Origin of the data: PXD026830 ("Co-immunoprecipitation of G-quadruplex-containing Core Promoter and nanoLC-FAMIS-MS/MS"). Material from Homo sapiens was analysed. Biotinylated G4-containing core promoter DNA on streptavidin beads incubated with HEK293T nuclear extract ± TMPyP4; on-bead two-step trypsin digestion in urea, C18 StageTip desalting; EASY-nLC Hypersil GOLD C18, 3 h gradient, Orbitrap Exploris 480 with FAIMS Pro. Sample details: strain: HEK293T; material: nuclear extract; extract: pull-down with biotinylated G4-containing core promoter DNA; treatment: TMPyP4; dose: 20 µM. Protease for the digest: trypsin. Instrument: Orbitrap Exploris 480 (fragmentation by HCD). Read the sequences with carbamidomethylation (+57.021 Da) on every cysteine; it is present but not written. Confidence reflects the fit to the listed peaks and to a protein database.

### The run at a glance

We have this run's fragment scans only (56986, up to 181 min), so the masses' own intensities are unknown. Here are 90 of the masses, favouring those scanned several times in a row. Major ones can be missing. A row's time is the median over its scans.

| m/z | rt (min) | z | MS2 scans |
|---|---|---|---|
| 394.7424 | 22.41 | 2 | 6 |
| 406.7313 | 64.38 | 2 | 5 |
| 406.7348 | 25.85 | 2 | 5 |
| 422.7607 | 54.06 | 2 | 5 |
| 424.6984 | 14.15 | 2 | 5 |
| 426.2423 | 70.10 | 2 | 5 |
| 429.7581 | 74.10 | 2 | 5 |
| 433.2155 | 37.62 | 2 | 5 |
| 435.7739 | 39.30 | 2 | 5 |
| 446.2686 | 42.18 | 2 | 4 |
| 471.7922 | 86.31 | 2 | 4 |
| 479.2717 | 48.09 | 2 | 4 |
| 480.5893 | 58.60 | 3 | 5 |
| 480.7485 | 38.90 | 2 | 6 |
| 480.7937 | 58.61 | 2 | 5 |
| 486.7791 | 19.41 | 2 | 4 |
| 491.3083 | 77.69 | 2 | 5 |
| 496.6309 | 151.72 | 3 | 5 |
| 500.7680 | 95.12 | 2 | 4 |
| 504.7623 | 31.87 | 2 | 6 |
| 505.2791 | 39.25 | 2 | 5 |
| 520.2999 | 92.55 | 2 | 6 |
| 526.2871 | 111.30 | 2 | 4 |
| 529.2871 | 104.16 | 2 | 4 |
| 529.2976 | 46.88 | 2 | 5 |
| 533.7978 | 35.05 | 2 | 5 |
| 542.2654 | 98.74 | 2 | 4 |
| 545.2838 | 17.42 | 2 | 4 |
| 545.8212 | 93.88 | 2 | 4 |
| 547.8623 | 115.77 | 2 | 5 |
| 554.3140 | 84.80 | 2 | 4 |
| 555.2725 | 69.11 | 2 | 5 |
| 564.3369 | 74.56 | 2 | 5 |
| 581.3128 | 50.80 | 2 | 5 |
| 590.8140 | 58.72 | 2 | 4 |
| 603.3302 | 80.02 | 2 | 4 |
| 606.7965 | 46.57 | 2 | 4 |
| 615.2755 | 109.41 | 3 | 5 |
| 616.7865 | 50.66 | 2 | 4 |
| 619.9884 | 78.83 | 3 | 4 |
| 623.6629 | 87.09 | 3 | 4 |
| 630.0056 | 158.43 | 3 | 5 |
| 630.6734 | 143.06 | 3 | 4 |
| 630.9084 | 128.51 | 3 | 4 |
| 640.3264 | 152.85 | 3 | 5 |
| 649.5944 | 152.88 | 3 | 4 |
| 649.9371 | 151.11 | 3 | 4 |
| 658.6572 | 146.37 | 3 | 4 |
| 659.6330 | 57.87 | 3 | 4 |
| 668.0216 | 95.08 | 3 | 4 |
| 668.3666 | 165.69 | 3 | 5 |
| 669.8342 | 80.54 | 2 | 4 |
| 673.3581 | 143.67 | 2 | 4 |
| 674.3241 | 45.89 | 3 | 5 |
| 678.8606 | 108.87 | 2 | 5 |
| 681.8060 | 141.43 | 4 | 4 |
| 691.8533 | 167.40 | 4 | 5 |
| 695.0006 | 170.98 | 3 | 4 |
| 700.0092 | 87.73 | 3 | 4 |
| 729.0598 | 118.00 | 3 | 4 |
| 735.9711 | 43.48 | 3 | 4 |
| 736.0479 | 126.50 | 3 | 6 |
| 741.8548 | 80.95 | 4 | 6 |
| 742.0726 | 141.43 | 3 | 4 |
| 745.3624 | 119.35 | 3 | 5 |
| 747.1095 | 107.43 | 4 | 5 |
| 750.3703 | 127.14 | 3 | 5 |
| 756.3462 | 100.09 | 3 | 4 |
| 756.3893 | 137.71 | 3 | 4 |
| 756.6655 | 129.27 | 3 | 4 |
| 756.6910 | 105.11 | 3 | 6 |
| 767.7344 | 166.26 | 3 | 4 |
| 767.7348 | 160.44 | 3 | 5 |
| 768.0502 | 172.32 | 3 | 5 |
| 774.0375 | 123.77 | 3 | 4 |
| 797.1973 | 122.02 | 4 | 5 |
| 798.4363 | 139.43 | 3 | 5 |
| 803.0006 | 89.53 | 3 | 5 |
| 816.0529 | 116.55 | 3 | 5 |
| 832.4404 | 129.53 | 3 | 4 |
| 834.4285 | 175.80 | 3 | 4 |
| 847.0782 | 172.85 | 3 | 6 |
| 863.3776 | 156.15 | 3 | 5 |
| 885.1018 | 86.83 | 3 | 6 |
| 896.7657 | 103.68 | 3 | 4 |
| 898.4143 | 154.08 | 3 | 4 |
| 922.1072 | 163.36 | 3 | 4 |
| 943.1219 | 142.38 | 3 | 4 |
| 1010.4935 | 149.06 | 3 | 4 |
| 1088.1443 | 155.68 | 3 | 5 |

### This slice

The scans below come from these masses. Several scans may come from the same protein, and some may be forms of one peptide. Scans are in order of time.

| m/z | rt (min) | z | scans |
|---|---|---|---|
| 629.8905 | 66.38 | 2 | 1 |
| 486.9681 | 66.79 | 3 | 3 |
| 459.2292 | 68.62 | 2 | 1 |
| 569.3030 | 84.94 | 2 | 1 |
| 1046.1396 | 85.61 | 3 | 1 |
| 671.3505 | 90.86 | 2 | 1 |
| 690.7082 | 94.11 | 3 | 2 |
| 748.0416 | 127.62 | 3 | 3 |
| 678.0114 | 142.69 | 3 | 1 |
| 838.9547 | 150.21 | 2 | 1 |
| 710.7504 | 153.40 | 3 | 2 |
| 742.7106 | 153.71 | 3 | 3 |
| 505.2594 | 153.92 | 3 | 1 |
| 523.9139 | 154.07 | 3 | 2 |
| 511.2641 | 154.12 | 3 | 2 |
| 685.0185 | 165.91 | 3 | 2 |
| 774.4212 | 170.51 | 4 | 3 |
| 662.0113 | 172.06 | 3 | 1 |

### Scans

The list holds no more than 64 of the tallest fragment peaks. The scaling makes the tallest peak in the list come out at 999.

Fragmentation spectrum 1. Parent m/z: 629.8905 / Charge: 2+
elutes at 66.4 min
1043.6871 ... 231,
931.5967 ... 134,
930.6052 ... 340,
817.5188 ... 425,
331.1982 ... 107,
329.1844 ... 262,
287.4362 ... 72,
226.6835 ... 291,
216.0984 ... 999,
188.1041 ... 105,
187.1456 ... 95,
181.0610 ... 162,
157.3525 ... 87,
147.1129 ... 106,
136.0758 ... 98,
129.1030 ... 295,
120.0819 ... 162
Plausible peptides:
* SQIISLQTLKK, strong
Source protein: Ribosomal L1 domain-containing protein 1 (RSL1D1, O76021)
Ion assignments:
* 129.1030 = y1-H2O+
* 147.1129 = y1+
* 188.1041 = a2+
* 216.0984 = b2+
* 329.1844 = b3+
* 817.5188 = y7+
* 930.6052 = y8+
* 1043.6871 = y9+

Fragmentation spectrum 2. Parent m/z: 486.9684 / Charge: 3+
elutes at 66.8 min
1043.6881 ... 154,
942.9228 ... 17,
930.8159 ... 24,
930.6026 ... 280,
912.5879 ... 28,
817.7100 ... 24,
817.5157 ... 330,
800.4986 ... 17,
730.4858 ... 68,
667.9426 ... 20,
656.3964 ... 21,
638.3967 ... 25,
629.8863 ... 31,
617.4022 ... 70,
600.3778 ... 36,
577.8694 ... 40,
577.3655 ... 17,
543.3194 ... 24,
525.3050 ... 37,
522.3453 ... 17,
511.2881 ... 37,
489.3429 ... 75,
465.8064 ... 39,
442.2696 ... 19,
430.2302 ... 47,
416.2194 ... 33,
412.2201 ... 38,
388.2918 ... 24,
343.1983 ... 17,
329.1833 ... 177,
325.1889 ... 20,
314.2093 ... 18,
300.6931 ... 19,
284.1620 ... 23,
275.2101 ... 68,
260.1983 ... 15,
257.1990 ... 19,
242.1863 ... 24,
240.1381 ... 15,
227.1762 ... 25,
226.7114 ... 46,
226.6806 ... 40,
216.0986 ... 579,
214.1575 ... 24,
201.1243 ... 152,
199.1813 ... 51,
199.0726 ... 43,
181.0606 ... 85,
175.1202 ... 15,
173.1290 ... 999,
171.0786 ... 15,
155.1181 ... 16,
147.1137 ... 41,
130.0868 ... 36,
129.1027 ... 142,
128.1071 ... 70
Compared with scan 1, this peptide measures about 200.12 Da heavier. Shared peaks include that scan's y1+, y7+, y8+ and y9+. Moved by the same mass: scan 1's b2+ to 416.2194 (b4+ here).
Plausible peptides:
* TVSQIISLQTLKK, very strong
Source protein: Ribosomal L1 domain-containing protein 1 (RSL1D1, O76021)
Ion assignments:
* 129.1027 = y1-H2O+
* 130.0868 = y1-NH3+
* 147.1137 = y1+
* 173.1290 = a2+
* 199.1813 = int(II-CO)
* 201.1243 = b2+
* 216.0986 = int(SQ)
* 227.1762 = int(II)
* 242.1863 = int(LK)
* 257.1990 = y2-H2O+
* 275.2101 = y2+
* 300.6931 = y5-NH3++
* 314.2093 = int(IIS)
* 325.1889 = int(LQT-H2O)
* 329.1833 = int(SQI)
* 343.1983 = int(LQT)
* 388.2918 = y3+
* 416.2194 = b4+
* 430.2302 = int(SLQT)
* 442.2696 = int(SQII)
* 465.8064 = y8++
* 489.3429 = y4+
* 511.2881 = b5-H2O+
* 522.3453 = y9++
* 577.3655 = y10-H2O++
* 577.8694 = y10-NH3++
* 600.3778 = y5-NH3+
* 617.4022 = y5+
* 629.8863 = y11++
* 730.4858 = y6+
* 800.4986 = y7-NH3+
* 817.5157 = y7+
* 912.5879 = y8-H2O+
* 930.6026 = y8+
* 1043.6881 = y9+

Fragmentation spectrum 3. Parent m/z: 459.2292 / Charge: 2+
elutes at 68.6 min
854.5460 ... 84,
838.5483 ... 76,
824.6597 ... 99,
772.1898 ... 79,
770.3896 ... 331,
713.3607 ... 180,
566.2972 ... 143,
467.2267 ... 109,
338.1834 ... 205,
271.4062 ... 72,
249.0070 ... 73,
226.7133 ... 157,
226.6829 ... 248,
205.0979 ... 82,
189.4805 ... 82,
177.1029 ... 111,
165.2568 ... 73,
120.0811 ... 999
Plausible peptides:
* FGFVEYR, very strong
Source protein: Probable RNA-binding protein 19 (RBM19, Q9Y4C8)
Ion assignments:
* 120.0811 = Imm-F
* 177.1029 = a2+
* 205.0979 = b2+
* 338.1834 = y2+
* 467.2267 = y3+
* 566.2972 = y4+
* 713.3607 = y5+
* 770.3896 = y6+

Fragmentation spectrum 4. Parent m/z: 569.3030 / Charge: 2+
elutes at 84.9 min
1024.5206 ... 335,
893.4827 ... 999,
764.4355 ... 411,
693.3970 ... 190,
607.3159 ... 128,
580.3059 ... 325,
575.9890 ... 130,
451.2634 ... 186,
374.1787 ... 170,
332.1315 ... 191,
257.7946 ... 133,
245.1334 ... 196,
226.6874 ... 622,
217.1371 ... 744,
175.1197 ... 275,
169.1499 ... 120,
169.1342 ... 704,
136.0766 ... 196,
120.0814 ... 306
Plausible peptides:
* IMEAIELYR, very strong
Source protein: WD repeat-containing protein 3 (WDR3, Q9UNX4)
Ion assignments:
* 136.0766 = Imm-Y
* 175.1197 = y1+
* 217.1371 = a2+
* 245.1334 = b2+
* 332.1315 = int(MEA)
* 374.1787 = b3+
* 451.2634 = y3+
* 580.3059 = y4+
* 693.3970 = y5+
* 764.4355 = y6+
* 893.4827 = y7+
* 1024.5206 = y8+

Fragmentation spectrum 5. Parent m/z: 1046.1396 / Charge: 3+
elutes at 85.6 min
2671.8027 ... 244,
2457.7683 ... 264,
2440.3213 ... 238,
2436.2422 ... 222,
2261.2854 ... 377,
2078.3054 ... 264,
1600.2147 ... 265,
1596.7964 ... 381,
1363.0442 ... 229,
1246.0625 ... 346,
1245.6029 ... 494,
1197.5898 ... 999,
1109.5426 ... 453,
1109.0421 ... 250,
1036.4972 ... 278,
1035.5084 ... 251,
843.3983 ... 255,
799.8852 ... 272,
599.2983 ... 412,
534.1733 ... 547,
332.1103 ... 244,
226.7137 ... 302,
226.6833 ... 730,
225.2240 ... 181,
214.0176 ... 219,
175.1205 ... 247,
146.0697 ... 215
Plausible peptides:
* SDSEDICLFTKDEPNSTPEKTEQFYR, strong
Source protein: Ribosomal L1 domain-containing protein 1 (RSL1D1, O76021)
Ion assignments:
* 175.1205 = y1+
* 332.1103 = int(DSE)
* 534.1733 = b5+
* 599.2983 = y9++
* 843.3983 = y6+
* 1035.5084 = y17++
* 1109.0421 = y18++
* 1109.5426 = y18++ 13C
* 1197.5898 = y9+
* 1245.6029 = y20++
* 1596.7964 = y13+

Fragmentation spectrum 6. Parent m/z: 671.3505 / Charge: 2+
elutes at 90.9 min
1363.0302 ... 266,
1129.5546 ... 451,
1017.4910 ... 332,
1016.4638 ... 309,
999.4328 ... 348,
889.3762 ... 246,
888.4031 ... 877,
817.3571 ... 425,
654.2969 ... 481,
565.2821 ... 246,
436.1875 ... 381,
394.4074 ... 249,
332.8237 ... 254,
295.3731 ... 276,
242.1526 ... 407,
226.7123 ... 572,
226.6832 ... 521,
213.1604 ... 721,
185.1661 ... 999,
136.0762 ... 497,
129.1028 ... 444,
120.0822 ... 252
Plausible peptides:
* LVIQAYFACEK, strong
Source protein: UV excision repair protein RAD23 homolog B (RAD23B, P54727) (or a close relative)
Ion assignments:
* 120.0822 = Imm-F
* 129.1028 = y1-H2O+
* 136.0762 = Imm-Y
* 185.1661 = a2+
* 213.1604 = b2+
* 242.1526 = int(IQ)
* 436.1875 = y3+
* 565.2821 = y9++
* 654.2969 = y5+
* 817.3571 = y6+
* 888.4031 = y7+
* 999.4328 = y8-NH3+
* 1016.4638 = y8+
* 1129.5546 = y9+

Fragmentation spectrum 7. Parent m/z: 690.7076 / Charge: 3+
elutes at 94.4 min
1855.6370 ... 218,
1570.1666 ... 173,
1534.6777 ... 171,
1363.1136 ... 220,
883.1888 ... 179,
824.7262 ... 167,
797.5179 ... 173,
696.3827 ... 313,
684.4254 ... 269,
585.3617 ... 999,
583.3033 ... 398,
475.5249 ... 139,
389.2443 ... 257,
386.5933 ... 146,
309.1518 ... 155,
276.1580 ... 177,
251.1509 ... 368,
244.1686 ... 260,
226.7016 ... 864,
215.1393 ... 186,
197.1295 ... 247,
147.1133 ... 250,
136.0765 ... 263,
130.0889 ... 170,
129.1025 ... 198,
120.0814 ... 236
Plausible peptides:
* IHFGQITSNQM[+15.9949]LVPVIEK, very strong
Source protein: WD repeat-containing protein 3 (WDR3, Q9UNX4)
Ion assignments:
* 120.0814 = Imm-F
* 129.1025 = y1-H2O+
* 147.1133 = y1+
* 197.1295 = int(VP)
* 215.1393 = int(IT)
* 251.1509 = b2+
* 276.1580 = y2+
* 389.2443 = y3+
* 583.3033 = b5+
* 585.3617 = y5+
* 684.4254 = y6+
* 696.3827 = b6+
* 797.5179 = y7+

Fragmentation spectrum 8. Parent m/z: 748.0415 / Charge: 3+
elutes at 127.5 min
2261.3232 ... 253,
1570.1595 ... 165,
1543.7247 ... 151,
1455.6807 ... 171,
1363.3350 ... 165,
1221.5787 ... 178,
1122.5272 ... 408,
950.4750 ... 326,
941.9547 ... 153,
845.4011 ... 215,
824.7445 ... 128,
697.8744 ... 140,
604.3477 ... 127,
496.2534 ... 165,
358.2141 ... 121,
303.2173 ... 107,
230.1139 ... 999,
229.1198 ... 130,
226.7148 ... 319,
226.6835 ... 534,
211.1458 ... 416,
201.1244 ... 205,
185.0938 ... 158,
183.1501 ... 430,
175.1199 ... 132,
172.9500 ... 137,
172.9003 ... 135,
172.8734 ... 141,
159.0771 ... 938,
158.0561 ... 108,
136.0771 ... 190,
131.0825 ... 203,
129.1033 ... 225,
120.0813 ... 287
Plausible peptides:
* SAALPIFSSFVSNW[+15.9949]DEATKR, moderate
Source protein: Ribosomal L1 domain-containing protein 1 (RSL1D1, O76021), if the peptide is right
Ion assignments:
* 120.0813 = Imm-F
* 131.0825 = a2+
* 159.0771 = b2+
* 175.1199 = y1+
* 183.1501 = int(LP-CO)
* 211.1458 = int(LP)
* 230.1139 = b3+
* 303.2173 = y2+
* 358.2141 = int(PIF)
* 604.3477 = y5+
* 845.4011 = y14++
* 941.9547 = y16-NH3++
* 950.4750 = y16++
* 1122.5272 = y9+
* 1221.5787 = y10+
* 1455.6807 = y12+

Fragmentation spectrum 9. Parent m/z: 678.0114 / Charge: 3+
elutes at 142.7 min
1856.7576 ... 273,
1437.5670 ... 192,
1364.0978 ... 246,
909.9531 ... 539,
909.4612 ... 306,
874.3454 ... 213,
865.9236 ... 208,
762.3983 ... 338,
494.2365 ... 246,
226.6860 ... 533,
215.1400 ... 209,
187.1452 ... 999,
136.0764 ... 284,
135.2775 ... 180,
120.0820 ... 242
Plausible peptides:
* TLSFSSDNIAVLSAAADSIK with a sodium ion in place of a proton (+21.982 Da); the site is not settled, weak
Source protein: WD repeat-containing protein 3 (WDR3, Q9UNX4), if the peptide is right
Ion assignments:
* 120.0820 = Imm-F
* 187.1452 = a2+
* 215.1400 = b2+
* 762.3983 = y8+
* 865.9236 = y17++
* 874.3454 = b8+
* 909.4612 = y18++

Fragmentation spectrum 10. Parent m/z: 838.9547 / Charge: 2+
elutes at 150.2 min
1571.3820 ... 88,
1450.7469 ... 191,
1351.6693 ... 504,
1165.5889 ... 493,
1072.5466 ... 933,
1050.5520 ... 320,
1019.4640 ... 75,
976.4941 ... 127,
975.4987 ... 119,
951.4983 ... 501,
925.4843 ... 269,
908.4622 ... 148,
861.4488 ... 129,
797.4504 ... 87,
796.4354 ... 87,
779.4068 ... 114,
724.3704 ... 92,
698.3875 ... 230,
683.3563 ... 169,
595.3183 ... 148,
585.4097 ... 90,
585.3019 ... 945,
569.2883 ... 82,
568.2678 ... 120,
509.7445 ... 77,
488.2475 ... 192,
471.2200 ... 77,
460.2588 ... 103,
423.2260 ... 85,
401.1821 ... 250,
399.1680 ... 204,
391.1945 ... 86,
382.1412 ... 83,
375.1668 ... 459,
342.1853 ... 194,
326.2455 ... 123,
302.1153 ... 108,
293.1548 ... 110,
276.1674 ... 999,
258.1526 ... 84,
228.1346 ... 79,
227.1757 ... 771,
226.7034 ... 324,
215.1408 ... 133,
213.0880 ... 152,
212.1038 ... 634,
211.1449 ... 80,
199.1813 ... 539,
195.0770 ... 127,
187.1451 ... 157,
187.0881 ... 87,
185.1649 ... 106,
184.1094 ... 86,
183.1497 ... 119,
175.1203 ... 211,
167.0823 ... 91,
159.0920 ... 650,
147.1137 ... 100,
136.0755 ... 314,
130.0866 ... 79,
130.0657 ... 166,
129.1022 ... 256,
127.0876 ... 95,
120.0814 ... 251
Plausible peptides:
* IIVWDVINESGLYR, very strong
Source protein: WD repeat-containing protein 3 (WDR3, Q9UNX4)
Ion assignments:
* 136.0755 = Imm-Y
* 159.0920 = Imm-W
* 175.1203 = y1+
* 199.1813 = a2+
* 227.1757 = b2+
* 326.2455 = b3+
* 401.1821 = int(VWD)
* 595.3183 = y5+
* 724.3704 = y6+
* 951.4983 = y8+
* 1050.5520 = y9+
* 1165.5889 = y10+
* 1351.6693 = y11+
* 1450.7469 = y12+

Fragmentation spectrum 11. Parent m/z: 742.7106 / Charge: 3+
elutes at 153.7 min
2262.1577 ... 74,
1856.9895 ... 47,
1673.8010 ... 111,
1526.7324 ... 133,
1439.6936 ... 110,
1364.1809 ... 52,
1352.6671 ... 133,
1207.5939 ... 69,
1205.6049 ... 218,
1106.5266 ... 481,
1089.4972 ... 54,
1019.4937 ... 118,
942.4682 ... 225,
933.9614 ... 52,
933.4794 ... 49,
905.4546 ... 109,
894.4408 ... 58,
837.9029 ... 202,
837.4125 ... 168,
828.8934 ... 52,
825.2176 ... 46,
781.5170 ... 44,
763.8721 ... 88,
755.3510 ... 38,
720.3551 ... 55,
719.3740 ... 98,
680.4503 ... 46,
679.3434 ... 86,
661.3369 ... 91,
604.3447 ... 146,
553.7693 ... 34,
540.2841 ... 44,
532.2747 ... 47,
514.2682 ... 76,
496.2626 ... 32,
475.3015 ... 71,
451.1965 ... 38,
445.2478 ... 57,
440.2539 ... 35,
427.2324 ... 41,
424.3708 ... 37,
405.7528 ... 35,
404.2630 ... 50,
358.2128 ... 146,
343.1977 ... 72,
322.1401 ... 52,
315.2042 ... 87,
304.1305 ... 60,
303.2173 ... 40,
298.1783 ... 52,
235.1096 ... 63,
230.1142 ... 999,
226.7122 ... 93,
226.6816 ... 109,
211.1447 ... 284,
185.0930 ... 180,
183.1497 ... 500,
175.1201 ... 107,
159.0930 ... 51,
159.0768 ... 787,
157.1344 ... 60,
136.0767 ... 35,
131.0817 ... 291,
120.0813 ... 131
Plausible peptides:
* SAALPIFSSFVSNWDEATKR, very strong
Source protein: Ribosomal L1 domain-containing protein 1 (RSL1D1, O76021)
Ion assignments:
* 120.0813 = Imm-F
* 131.0817 = a2+
* 159.0768 = b2+
* 159.0930 = Imm-W
* 175.1201 = y1+
* 183.1497 = int(LP-CO)
* 211.1447 = int(LP)
* 230.1142 = b3+
* 235.1096 = int(FS)
* 303.2173 = y2+
* 304.1305 = int(FSS-H2O)
* 315.2042 = a4+
* 322.1401 = int(FSS)
* 343.1977 = b4+
* 358.2128 = int(PIF)
* 404.2630 = y3+
* 440.2539 = b5+
* 445.2478 = int(PIFS)
* 475.3015 = y4+
* 553.7693 = y9++
* 604.3447 = y5+
* 719.3740 = y6+
* 720.3551 = y12++
* 755.3510 = y13-NH3++
* 763.8721 = y13++
* 828.8934 = y14-NH3++
* 837.4125 = y14++
* 905.4546 = y7+
* 933.4794 = y16-H2O++
* 933.9614 = y16-NH3++
* 942.4682 = y16++
* 1019.4937 = y8+
* 1089.4972 = y9-NH3+
* 1106.5266 = y9+
* 1205.6049 = y10+
* 1352.6671 = y11+
* 1439.6936 = y12+
* 1526.7324 = y13+
* 1673.8010 = y14+

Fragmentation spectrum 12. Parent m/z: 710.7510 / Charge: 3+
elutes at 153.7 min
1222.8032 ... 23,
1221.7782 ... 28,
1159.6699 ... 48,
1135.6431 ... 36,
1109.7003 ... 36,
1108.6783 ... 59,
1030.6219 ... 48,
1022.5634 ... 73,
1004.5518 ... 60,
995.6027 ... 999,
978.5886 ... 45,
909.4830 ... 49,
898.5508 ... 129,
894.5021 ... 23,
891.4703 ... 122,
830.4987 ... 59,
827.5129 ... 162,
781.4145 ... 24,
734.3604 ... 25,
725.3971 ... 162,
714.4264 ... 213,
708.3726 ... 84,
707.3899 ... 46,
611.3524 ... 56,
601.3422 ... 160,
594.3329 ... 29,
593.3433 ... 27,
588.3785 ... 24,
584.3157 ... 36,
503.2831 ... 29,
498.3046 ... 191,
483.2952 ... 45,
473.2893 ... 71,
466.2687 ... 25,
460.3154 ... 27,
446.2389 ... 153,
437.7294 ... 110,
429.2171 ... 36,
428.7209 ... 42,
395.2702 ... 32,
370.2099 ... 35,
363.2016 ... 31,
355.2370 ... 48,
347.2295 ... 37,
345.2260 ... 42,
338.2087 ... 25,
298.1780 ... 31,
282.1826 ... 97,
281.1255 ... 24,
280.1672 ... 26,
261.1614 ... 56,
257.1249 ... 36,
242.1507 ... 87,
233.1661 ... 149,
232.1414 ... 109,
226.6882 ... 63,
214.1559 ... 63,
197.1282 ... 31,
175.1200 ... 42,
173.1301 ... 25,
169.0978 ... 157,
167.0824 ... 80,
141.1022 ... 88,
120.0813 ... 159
Plausible peptides:
* QIIQQNPSLLPALLQQIGR, very strong
Source protein: UV excision repair protein RAD23 homolog B (RAD23B, P54727)
Ion assignments:
* 141.1022 = int(PA-CO)
* 169.0978 = int(PA)
* 175.1200 = y1+
* 214.1559 = a2+
* 232.1414 = y2+
* 242.1507 = b2+
* 257.1249 = int(QQ)
* 280.1672 = int(PSL-H2O)
* 282.1826 = int(LPA)
* 298.1780 = int(PSL)
* 338.2087 = b3-NH3+
* 345.2260 = y3+
* 355.2370 = b3+
* 370.2099 = int(IQQ)
* 466.2687 = b4-NH3+
* 473.2893 = y4+
* 483.2952 = b4+
* 498.3046 = y9++
* 584.3157 = y5-NH3+
* 593.3433 = b5-H2O+
* 594.3329 = b5-NH3+
* 601.3422 = y5+
* 611.3524 = b5+
* 707.3899 = b6-H2O+
* 708.3726 = b6-NH3+
* 714.4264 = y6+
* 725.3971 = b6+
* 827.5129 = y7+
* 891.4703 = b8-H2O+
* 898.5508 = y8+
* 909.4830 = b8+
* 978.5886 = y9-NH3+
* 995.6027 = y9+
* 1004.5518 = b9-H2O+
* 1022.5634 = b9+
* 1108.6783 = y10+
* 1135.6431 = b10+
* 1221.7782 = y11+

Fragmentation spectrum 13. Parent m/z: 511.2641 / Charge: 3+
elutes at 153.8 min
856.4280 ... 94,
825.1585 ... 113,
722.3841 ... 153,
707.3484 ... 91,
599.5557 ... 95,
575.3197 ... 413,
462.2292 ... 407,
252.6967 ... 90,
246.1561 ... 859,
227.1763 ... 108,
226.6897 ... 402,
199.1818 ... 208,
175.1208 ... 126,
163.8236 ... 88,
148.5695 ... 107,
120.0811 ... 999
Plausible peptides:
* LLSSFDFFLTDAR, very strong
Source protein: Ribosomal L1 domain-containing protein 1 (RSL1D1, O76021)
Ion assignments:
* 120.0811 = Imm-F
* 175.1208 = y1+
* 199.1818 = a2+
* 227.1763 = b2+
* 246.1561 = y2+
* 462.2292 = y4+
* 575.3197 = y5+
* 722.3841 = y6+

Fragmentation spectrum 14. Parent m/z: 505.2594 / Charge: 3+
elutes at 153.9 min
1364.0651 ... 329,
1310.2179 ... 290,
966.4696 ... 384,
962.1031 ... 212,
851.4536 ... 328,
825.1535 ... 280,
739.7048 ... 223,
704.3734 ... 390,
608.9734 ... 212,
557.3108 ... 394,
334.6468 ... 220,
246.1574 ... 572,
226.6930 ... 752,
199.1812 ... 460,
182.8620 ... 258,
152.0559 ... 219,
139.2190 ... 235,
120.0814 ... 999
Plausible peptides:
* LLSSFDFFLT[-18.0106]DAR, very weak
* LLSSFDFFLTD[-18.0106]AR, very weak
The fragments leave the site open.
Source protein: Ribosomal L1 domain-containing protein 1 (RSL1D1, O76021), if the peptide is right
Ion assignments (best match):
* 120.0814 = Imm-F
* 199.1812 = a2+
* 246.1574 = y2+
* 557.3108 = y5+
* 704.3734 = y6+
* 851.4536 = y7+
* 966.4696 = y8+

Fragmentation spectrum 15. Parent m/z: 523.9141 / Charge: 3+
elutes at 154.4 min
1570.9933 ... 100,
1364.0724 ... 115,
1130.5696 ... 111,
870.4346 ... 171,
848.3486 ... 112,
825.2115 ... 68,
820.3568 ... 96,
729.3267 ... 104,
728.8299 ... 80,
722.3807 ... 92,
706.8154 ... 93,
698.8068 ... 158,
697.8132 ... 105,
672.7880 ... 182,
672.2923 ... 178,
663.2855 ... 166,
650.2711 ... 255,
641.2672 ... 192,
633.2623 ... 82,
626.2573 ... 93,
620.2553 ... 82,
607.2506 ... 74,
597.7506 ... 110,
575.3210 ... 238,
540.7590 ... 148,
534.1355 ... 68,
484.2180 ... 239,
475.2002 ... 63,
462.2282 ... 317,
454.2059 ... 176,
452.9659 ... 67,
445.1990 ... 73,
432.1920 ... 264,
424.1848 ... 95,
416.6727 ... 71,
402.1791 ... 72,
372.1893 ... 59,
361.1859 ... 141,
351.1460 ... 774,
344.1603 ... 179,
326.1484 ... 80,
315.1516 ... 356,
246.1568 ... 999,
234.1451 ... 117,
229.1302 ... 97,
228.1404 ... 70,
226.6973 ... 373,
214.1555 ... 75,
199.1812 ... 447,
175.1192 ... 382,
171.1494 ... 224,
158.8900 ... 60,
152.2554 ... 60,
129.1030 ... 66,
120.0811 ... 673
Compared with scan 13, the neutral mass is about 37.95 Da heavier. Shared peaks include that scan's y1+, y2+, y4+, y5+ and y6+.
Plausible peptides:
* LLSSFDFFLTDAR with a calcium ion in place of two protons (+37.947 Da) (unlocalised), strong
Source protein: Ribosomal L1 domain-containing protein 1 (RSL1D1, O76021)
Ion assignments:
* 120.0811 = Imm-F
* 175.1192 = y1+
* 199.1812 = a2+
* 229.1302 = y2-NH3+
* 246.1568 = y2+
* 344.1603 = y3-NH3+
* 361.1859 = y3+
* 445.1990 = y4-NH3+
* 462.2282 = y4+
* 575.3210 = y5+
* 620.2553 = y10-NH3++
* 663.2855 = y11-H2O++
* 672.2923 = y11++
* 672.7880 = y11++ 13C
* 722.3807 = y6+
* 728.8299 = y12++
* 729.3267 = y12++ 13C
* 820.3568 = a7+
* 848.3486 = b7+

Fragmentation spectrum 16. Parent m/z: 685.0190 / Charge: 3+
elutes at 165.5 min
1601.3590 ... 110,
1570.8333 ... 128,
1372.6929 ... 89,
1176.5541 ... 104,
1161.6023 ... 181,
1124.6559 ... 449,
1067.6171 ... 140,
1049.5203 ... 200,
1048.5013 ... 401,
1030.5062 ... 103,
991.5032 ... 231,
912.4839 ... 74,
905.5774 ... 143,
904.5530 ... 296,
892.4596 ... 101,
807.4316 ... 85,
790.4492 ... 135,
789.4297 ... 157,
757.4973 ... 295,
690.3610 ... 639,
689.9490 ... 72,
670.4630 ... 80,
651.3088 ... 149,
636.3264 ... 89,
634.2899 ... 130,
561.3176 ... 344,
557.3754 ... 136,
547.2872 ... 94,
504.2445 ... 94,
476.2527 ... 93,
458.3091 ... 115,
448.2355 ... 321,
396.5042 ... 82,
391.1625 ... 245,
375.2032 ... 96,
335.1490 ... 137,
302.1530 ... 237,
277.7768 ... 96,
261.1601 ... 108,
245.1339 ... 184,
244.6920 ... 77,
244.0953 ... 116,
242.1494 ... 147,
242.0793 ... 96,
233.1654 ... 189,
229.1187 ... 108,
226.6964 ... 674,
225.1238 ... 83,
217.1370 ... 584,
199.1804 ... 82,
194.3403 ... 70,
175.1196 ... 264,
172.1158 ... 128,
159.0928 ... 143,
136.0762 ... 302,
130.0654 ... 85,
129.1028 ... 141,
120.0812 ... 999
Plausible peptides:
* LFNEFIQLGSDVELICR, very strong
Source protein: WD repeat-containing protein 3 (WDR3, Q9UNX4)
Ion assignments:
* 120.0812 = Imm-F
* 175.1196 = y1+
* 229.1187 = int(VE)
* 233.1654 = a2+
* 242.1494 = int(IQ)
* 244.0953 = int(NE)
* 261.1601 = b2+
* 335.1490 = y2+
* 375.2032 = b3+
* 391.1625 = int(FNE)
* 448.2355 = y3+
* 476.2527 = a4+
* 504.2445 = b4+
* 561.3176 = y4+
* 634.2899 = b5-NH3+
* 636.3264 = y11-H2O++
* 651.3088 = b5+
* 690.3610 = y5+
* 789.4297 = y6+
* 892.4596 = b7+
* 991.5032 = y8+
* 1030.5062 = y9-H2O+
* 1048.5013 = y9+
* 1161.6023 = y10+
Looks chimeric with: MLGYFSLVGLLR (2+, m/z 684.89): b2+ 245.1339, b3+ 302.1530, y4+ 458.3091, y5+ 557.3754, y6+ 670.4630, y7+ 757.4973

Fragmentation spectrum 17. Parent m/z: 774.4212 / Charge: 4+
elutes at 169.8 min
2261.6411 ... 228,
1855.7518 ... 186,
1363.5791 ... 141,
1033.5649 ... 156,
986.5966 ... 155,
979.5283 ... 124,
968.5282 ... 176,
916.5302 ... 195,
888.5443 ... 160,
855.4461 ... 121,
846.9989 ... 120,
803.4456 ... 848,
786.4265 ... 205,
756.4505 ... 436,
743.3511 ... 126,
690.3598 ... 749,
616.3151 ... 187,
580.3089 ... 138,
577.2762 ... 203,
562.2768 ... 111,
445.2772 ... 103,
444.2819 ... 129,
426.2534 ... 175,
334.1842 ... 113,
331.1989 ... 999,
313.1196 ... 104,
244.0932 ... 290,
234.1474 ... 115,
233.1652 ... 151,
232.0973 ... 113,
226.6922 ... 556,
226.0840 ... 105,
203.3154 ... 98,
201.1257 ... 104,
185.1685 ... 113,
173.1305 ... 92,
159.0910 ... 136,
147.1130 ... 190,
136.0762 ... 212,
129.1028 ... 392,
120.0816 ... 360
Plausible peptides:
* KNNYGLLLNENESLFLM[+15.9949]VVLW[+15.9949]KIPSK, weak
Source protein: Ribosomal L1 domain-containing protein 1 (RSL1D1, O76021), if the peptide is right
Ion assignments:
* 120.0816 = Imm-F
* 129.1028 = y1-H2O+
* 136.0762 = Imm-Y
* 147.1130 = y1+
* 159.0910 = Imm-W
* 173.1305 = int(SL-CO)
* 201.1257 = int(SL)
* 226.0840 = int(NE-H2O)
* 234.1474 = y2+
* 244.0932 = int(NE)
* 331.1989 = y3+
* 444.2819 = y4+
* 577.2762 = b5+
* 580.3089 = b10++
* 690.3598 = b6+
* 756.4505 = y6-H2O+
* 786.4265 = b7-NH3+
* 803.4456 = b7+
* 846.9989 = y14++
* 916.5302 = b8+
* 968.5282 = y16++
* 986.5966 = y8+

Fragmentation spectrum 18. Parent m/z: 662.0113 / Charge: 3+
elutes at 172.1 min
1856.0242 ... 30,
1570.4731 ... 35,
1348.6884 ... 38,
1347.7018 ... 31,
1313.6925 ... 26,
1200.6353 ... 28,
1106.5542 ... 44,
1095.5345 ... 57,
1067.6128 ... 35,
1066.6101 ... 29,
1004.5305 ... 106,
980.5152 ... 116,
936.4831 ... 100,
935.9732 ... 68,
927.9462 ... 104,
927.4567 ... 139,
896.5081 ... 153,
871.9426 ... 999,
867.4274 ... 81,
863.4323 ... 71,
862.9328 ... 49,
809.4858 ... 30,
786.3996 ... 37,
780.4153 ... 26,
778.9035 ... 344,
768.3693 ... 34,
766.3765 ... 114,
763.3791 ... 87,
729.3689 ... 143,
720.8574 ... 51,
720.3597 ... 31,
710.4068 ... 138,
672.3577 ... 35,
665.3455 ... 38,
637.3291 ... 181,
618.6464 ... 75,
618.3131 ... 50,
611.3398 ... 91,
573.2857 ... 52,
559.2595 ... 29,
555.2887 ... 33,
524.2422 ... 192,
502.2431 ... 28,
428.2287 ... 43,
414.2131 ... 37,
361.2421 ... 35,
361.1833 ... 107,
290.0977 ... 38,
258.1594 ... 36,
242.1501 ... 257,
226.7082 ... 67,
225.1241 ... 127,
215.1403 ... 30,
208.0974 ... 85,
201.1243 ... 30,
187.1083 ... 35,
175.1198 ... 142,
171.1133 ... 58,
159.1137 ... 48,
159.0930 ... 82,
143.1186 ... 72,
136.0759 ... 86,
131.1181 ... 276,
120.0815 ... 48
Plausible peptides:
* LQWVQLVDLTEIYGER plus a sodium ion in place of a proton (+21.982 Da), site not determined, strong
Source protein: General transcription factor 3C polypeptide 4 (GTF3C4, Q9UKN8)
Ion assignments:
* 136.0759 = Imm-Y
* 159.0930 = Imm-W
* 175.1198 = y1+
* 215.1403 = int(LT)
* 225.1241 = b2-NH3+
* 242.1501 = b2+
* 361.1833 = y3+
* 414.2131 = int(QWV)
* 428.2287 = b3+
* 524.2422 = y4+
* 559.2595 = y9++
* 637.3291 = y5+
* 665.3455 = y11++
* 720.3597 = y12-H2O++
* 720.8574 = y12-NH3++
* 729.3689 = y12++
* 766.3765 = y6+
* 778.9035 = y13++
* 862.9328 = y14-H2O++
* 863.4323 = y14-NH3++
* 867.4274 = y7+
* 871.9426 = y14++
* 927.4567 = y15-NH3++
* 935.9732 = y15++
* 936.4831 = y15++ 13C
* 980.5152 = y8+
* 1004.5305 = b8+
* 1200.6353 = b10-H2O+
* 1347.7018 = b11+

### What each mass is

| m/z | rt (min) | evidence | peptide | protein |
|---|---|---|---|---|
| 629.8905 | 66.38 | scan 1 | SQIISLQTLKK | RSL1D1 |
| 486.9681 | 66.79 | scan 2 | TVSQIISLQTLKK | RSL1D1 |
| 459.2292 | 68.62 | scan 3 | FGFVEYR | RBM19 |
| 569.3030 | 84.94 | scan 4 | IMEAIELYR | WDR3 |
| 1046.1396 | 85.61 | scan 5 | SDSEDICLFTKDEPNSTPEKTEQFYR | RSL1D1 |
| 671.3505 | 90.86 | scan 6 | LVIQAYFACEK | RAD23B (or a close relative) |
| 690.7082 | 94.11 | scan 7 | IHFGQITSNQM[+15.9949]LVPVIEK | WDR3 |
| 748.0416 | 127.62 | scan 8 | SAALPIFSSFVSNW[+15.9949]DEATKR (uncertain) | RSL1D1, if the peptide is right |
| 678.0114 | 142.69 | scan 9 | TLSFSSDNIAVLSAAADSIK + a sodium ion in place of a proton (+21.982 Da) (site open) (only a guess) | WDR3, if the peptide is right |
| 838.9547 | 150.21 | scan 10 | IIVWDVINESGLYR | WDR3 |
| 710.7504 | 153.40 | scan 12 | QIIQQNPSLLPALLQQIGR | RAD23B |
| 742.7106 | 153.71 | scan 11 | SAALPIFSSFVSNWDEATKR | RSL1D1 |
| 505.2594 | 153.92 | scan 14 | LLSSFDFFLT[-18.0106]DAR (only a guess) | RSL1D1, if the peptide is right |
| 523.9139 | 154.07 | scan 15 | LLSSFDFFLTDAR with a calcium ion in place of two protons (+37.947 Da) (unlocalised) | RSL1D1 |
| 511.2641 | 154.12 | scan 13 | LLSSFDFFLTDAR | RSL1D1 |
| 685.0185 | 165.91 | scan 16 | LFNEFIQLGSDVELICR | WDR3 |
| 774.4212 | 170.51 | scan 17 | KNNYGLLLNENESLFLM[+15.9949]VVLW[+15.9949]KIPSK (only a guess) | RSL1D1, if the peptide is right |
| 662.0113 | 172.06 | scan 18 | LQWVQLVDLTEIYGER plus a sodium ion in place of a proton (+21.982 Da), site not determined | GTF3C4 |

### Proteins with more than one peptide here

- Scans 1, 2, 5, 11, 13 and 15: 5 peptides of Ribosomal L1 domain-containing protein 1 (RSL1D1, O76021). These scans cover residues 90-115, 125-137, 148-160 and 258-277 of its 490 residues. Scans 8, 14 and 17 may belong here too.
- Scans 4, 7, 10 and 16: 4 peptides of WD repeat-containing protein 3 (WDR3, Q9UNX4). These scans cover residues 131-144, 760-768, 838-854 and 862-879 of its 943 residues. Scan 9 may belong here too.
- Scans 6 and 12: 2 peptides of UV excision repair protein RAD23 homolog B (RAD23B, P54727). These scans cover residues 290-308 and 382-392 of its 409 residues. 1 of the peptides could also come from a close relative.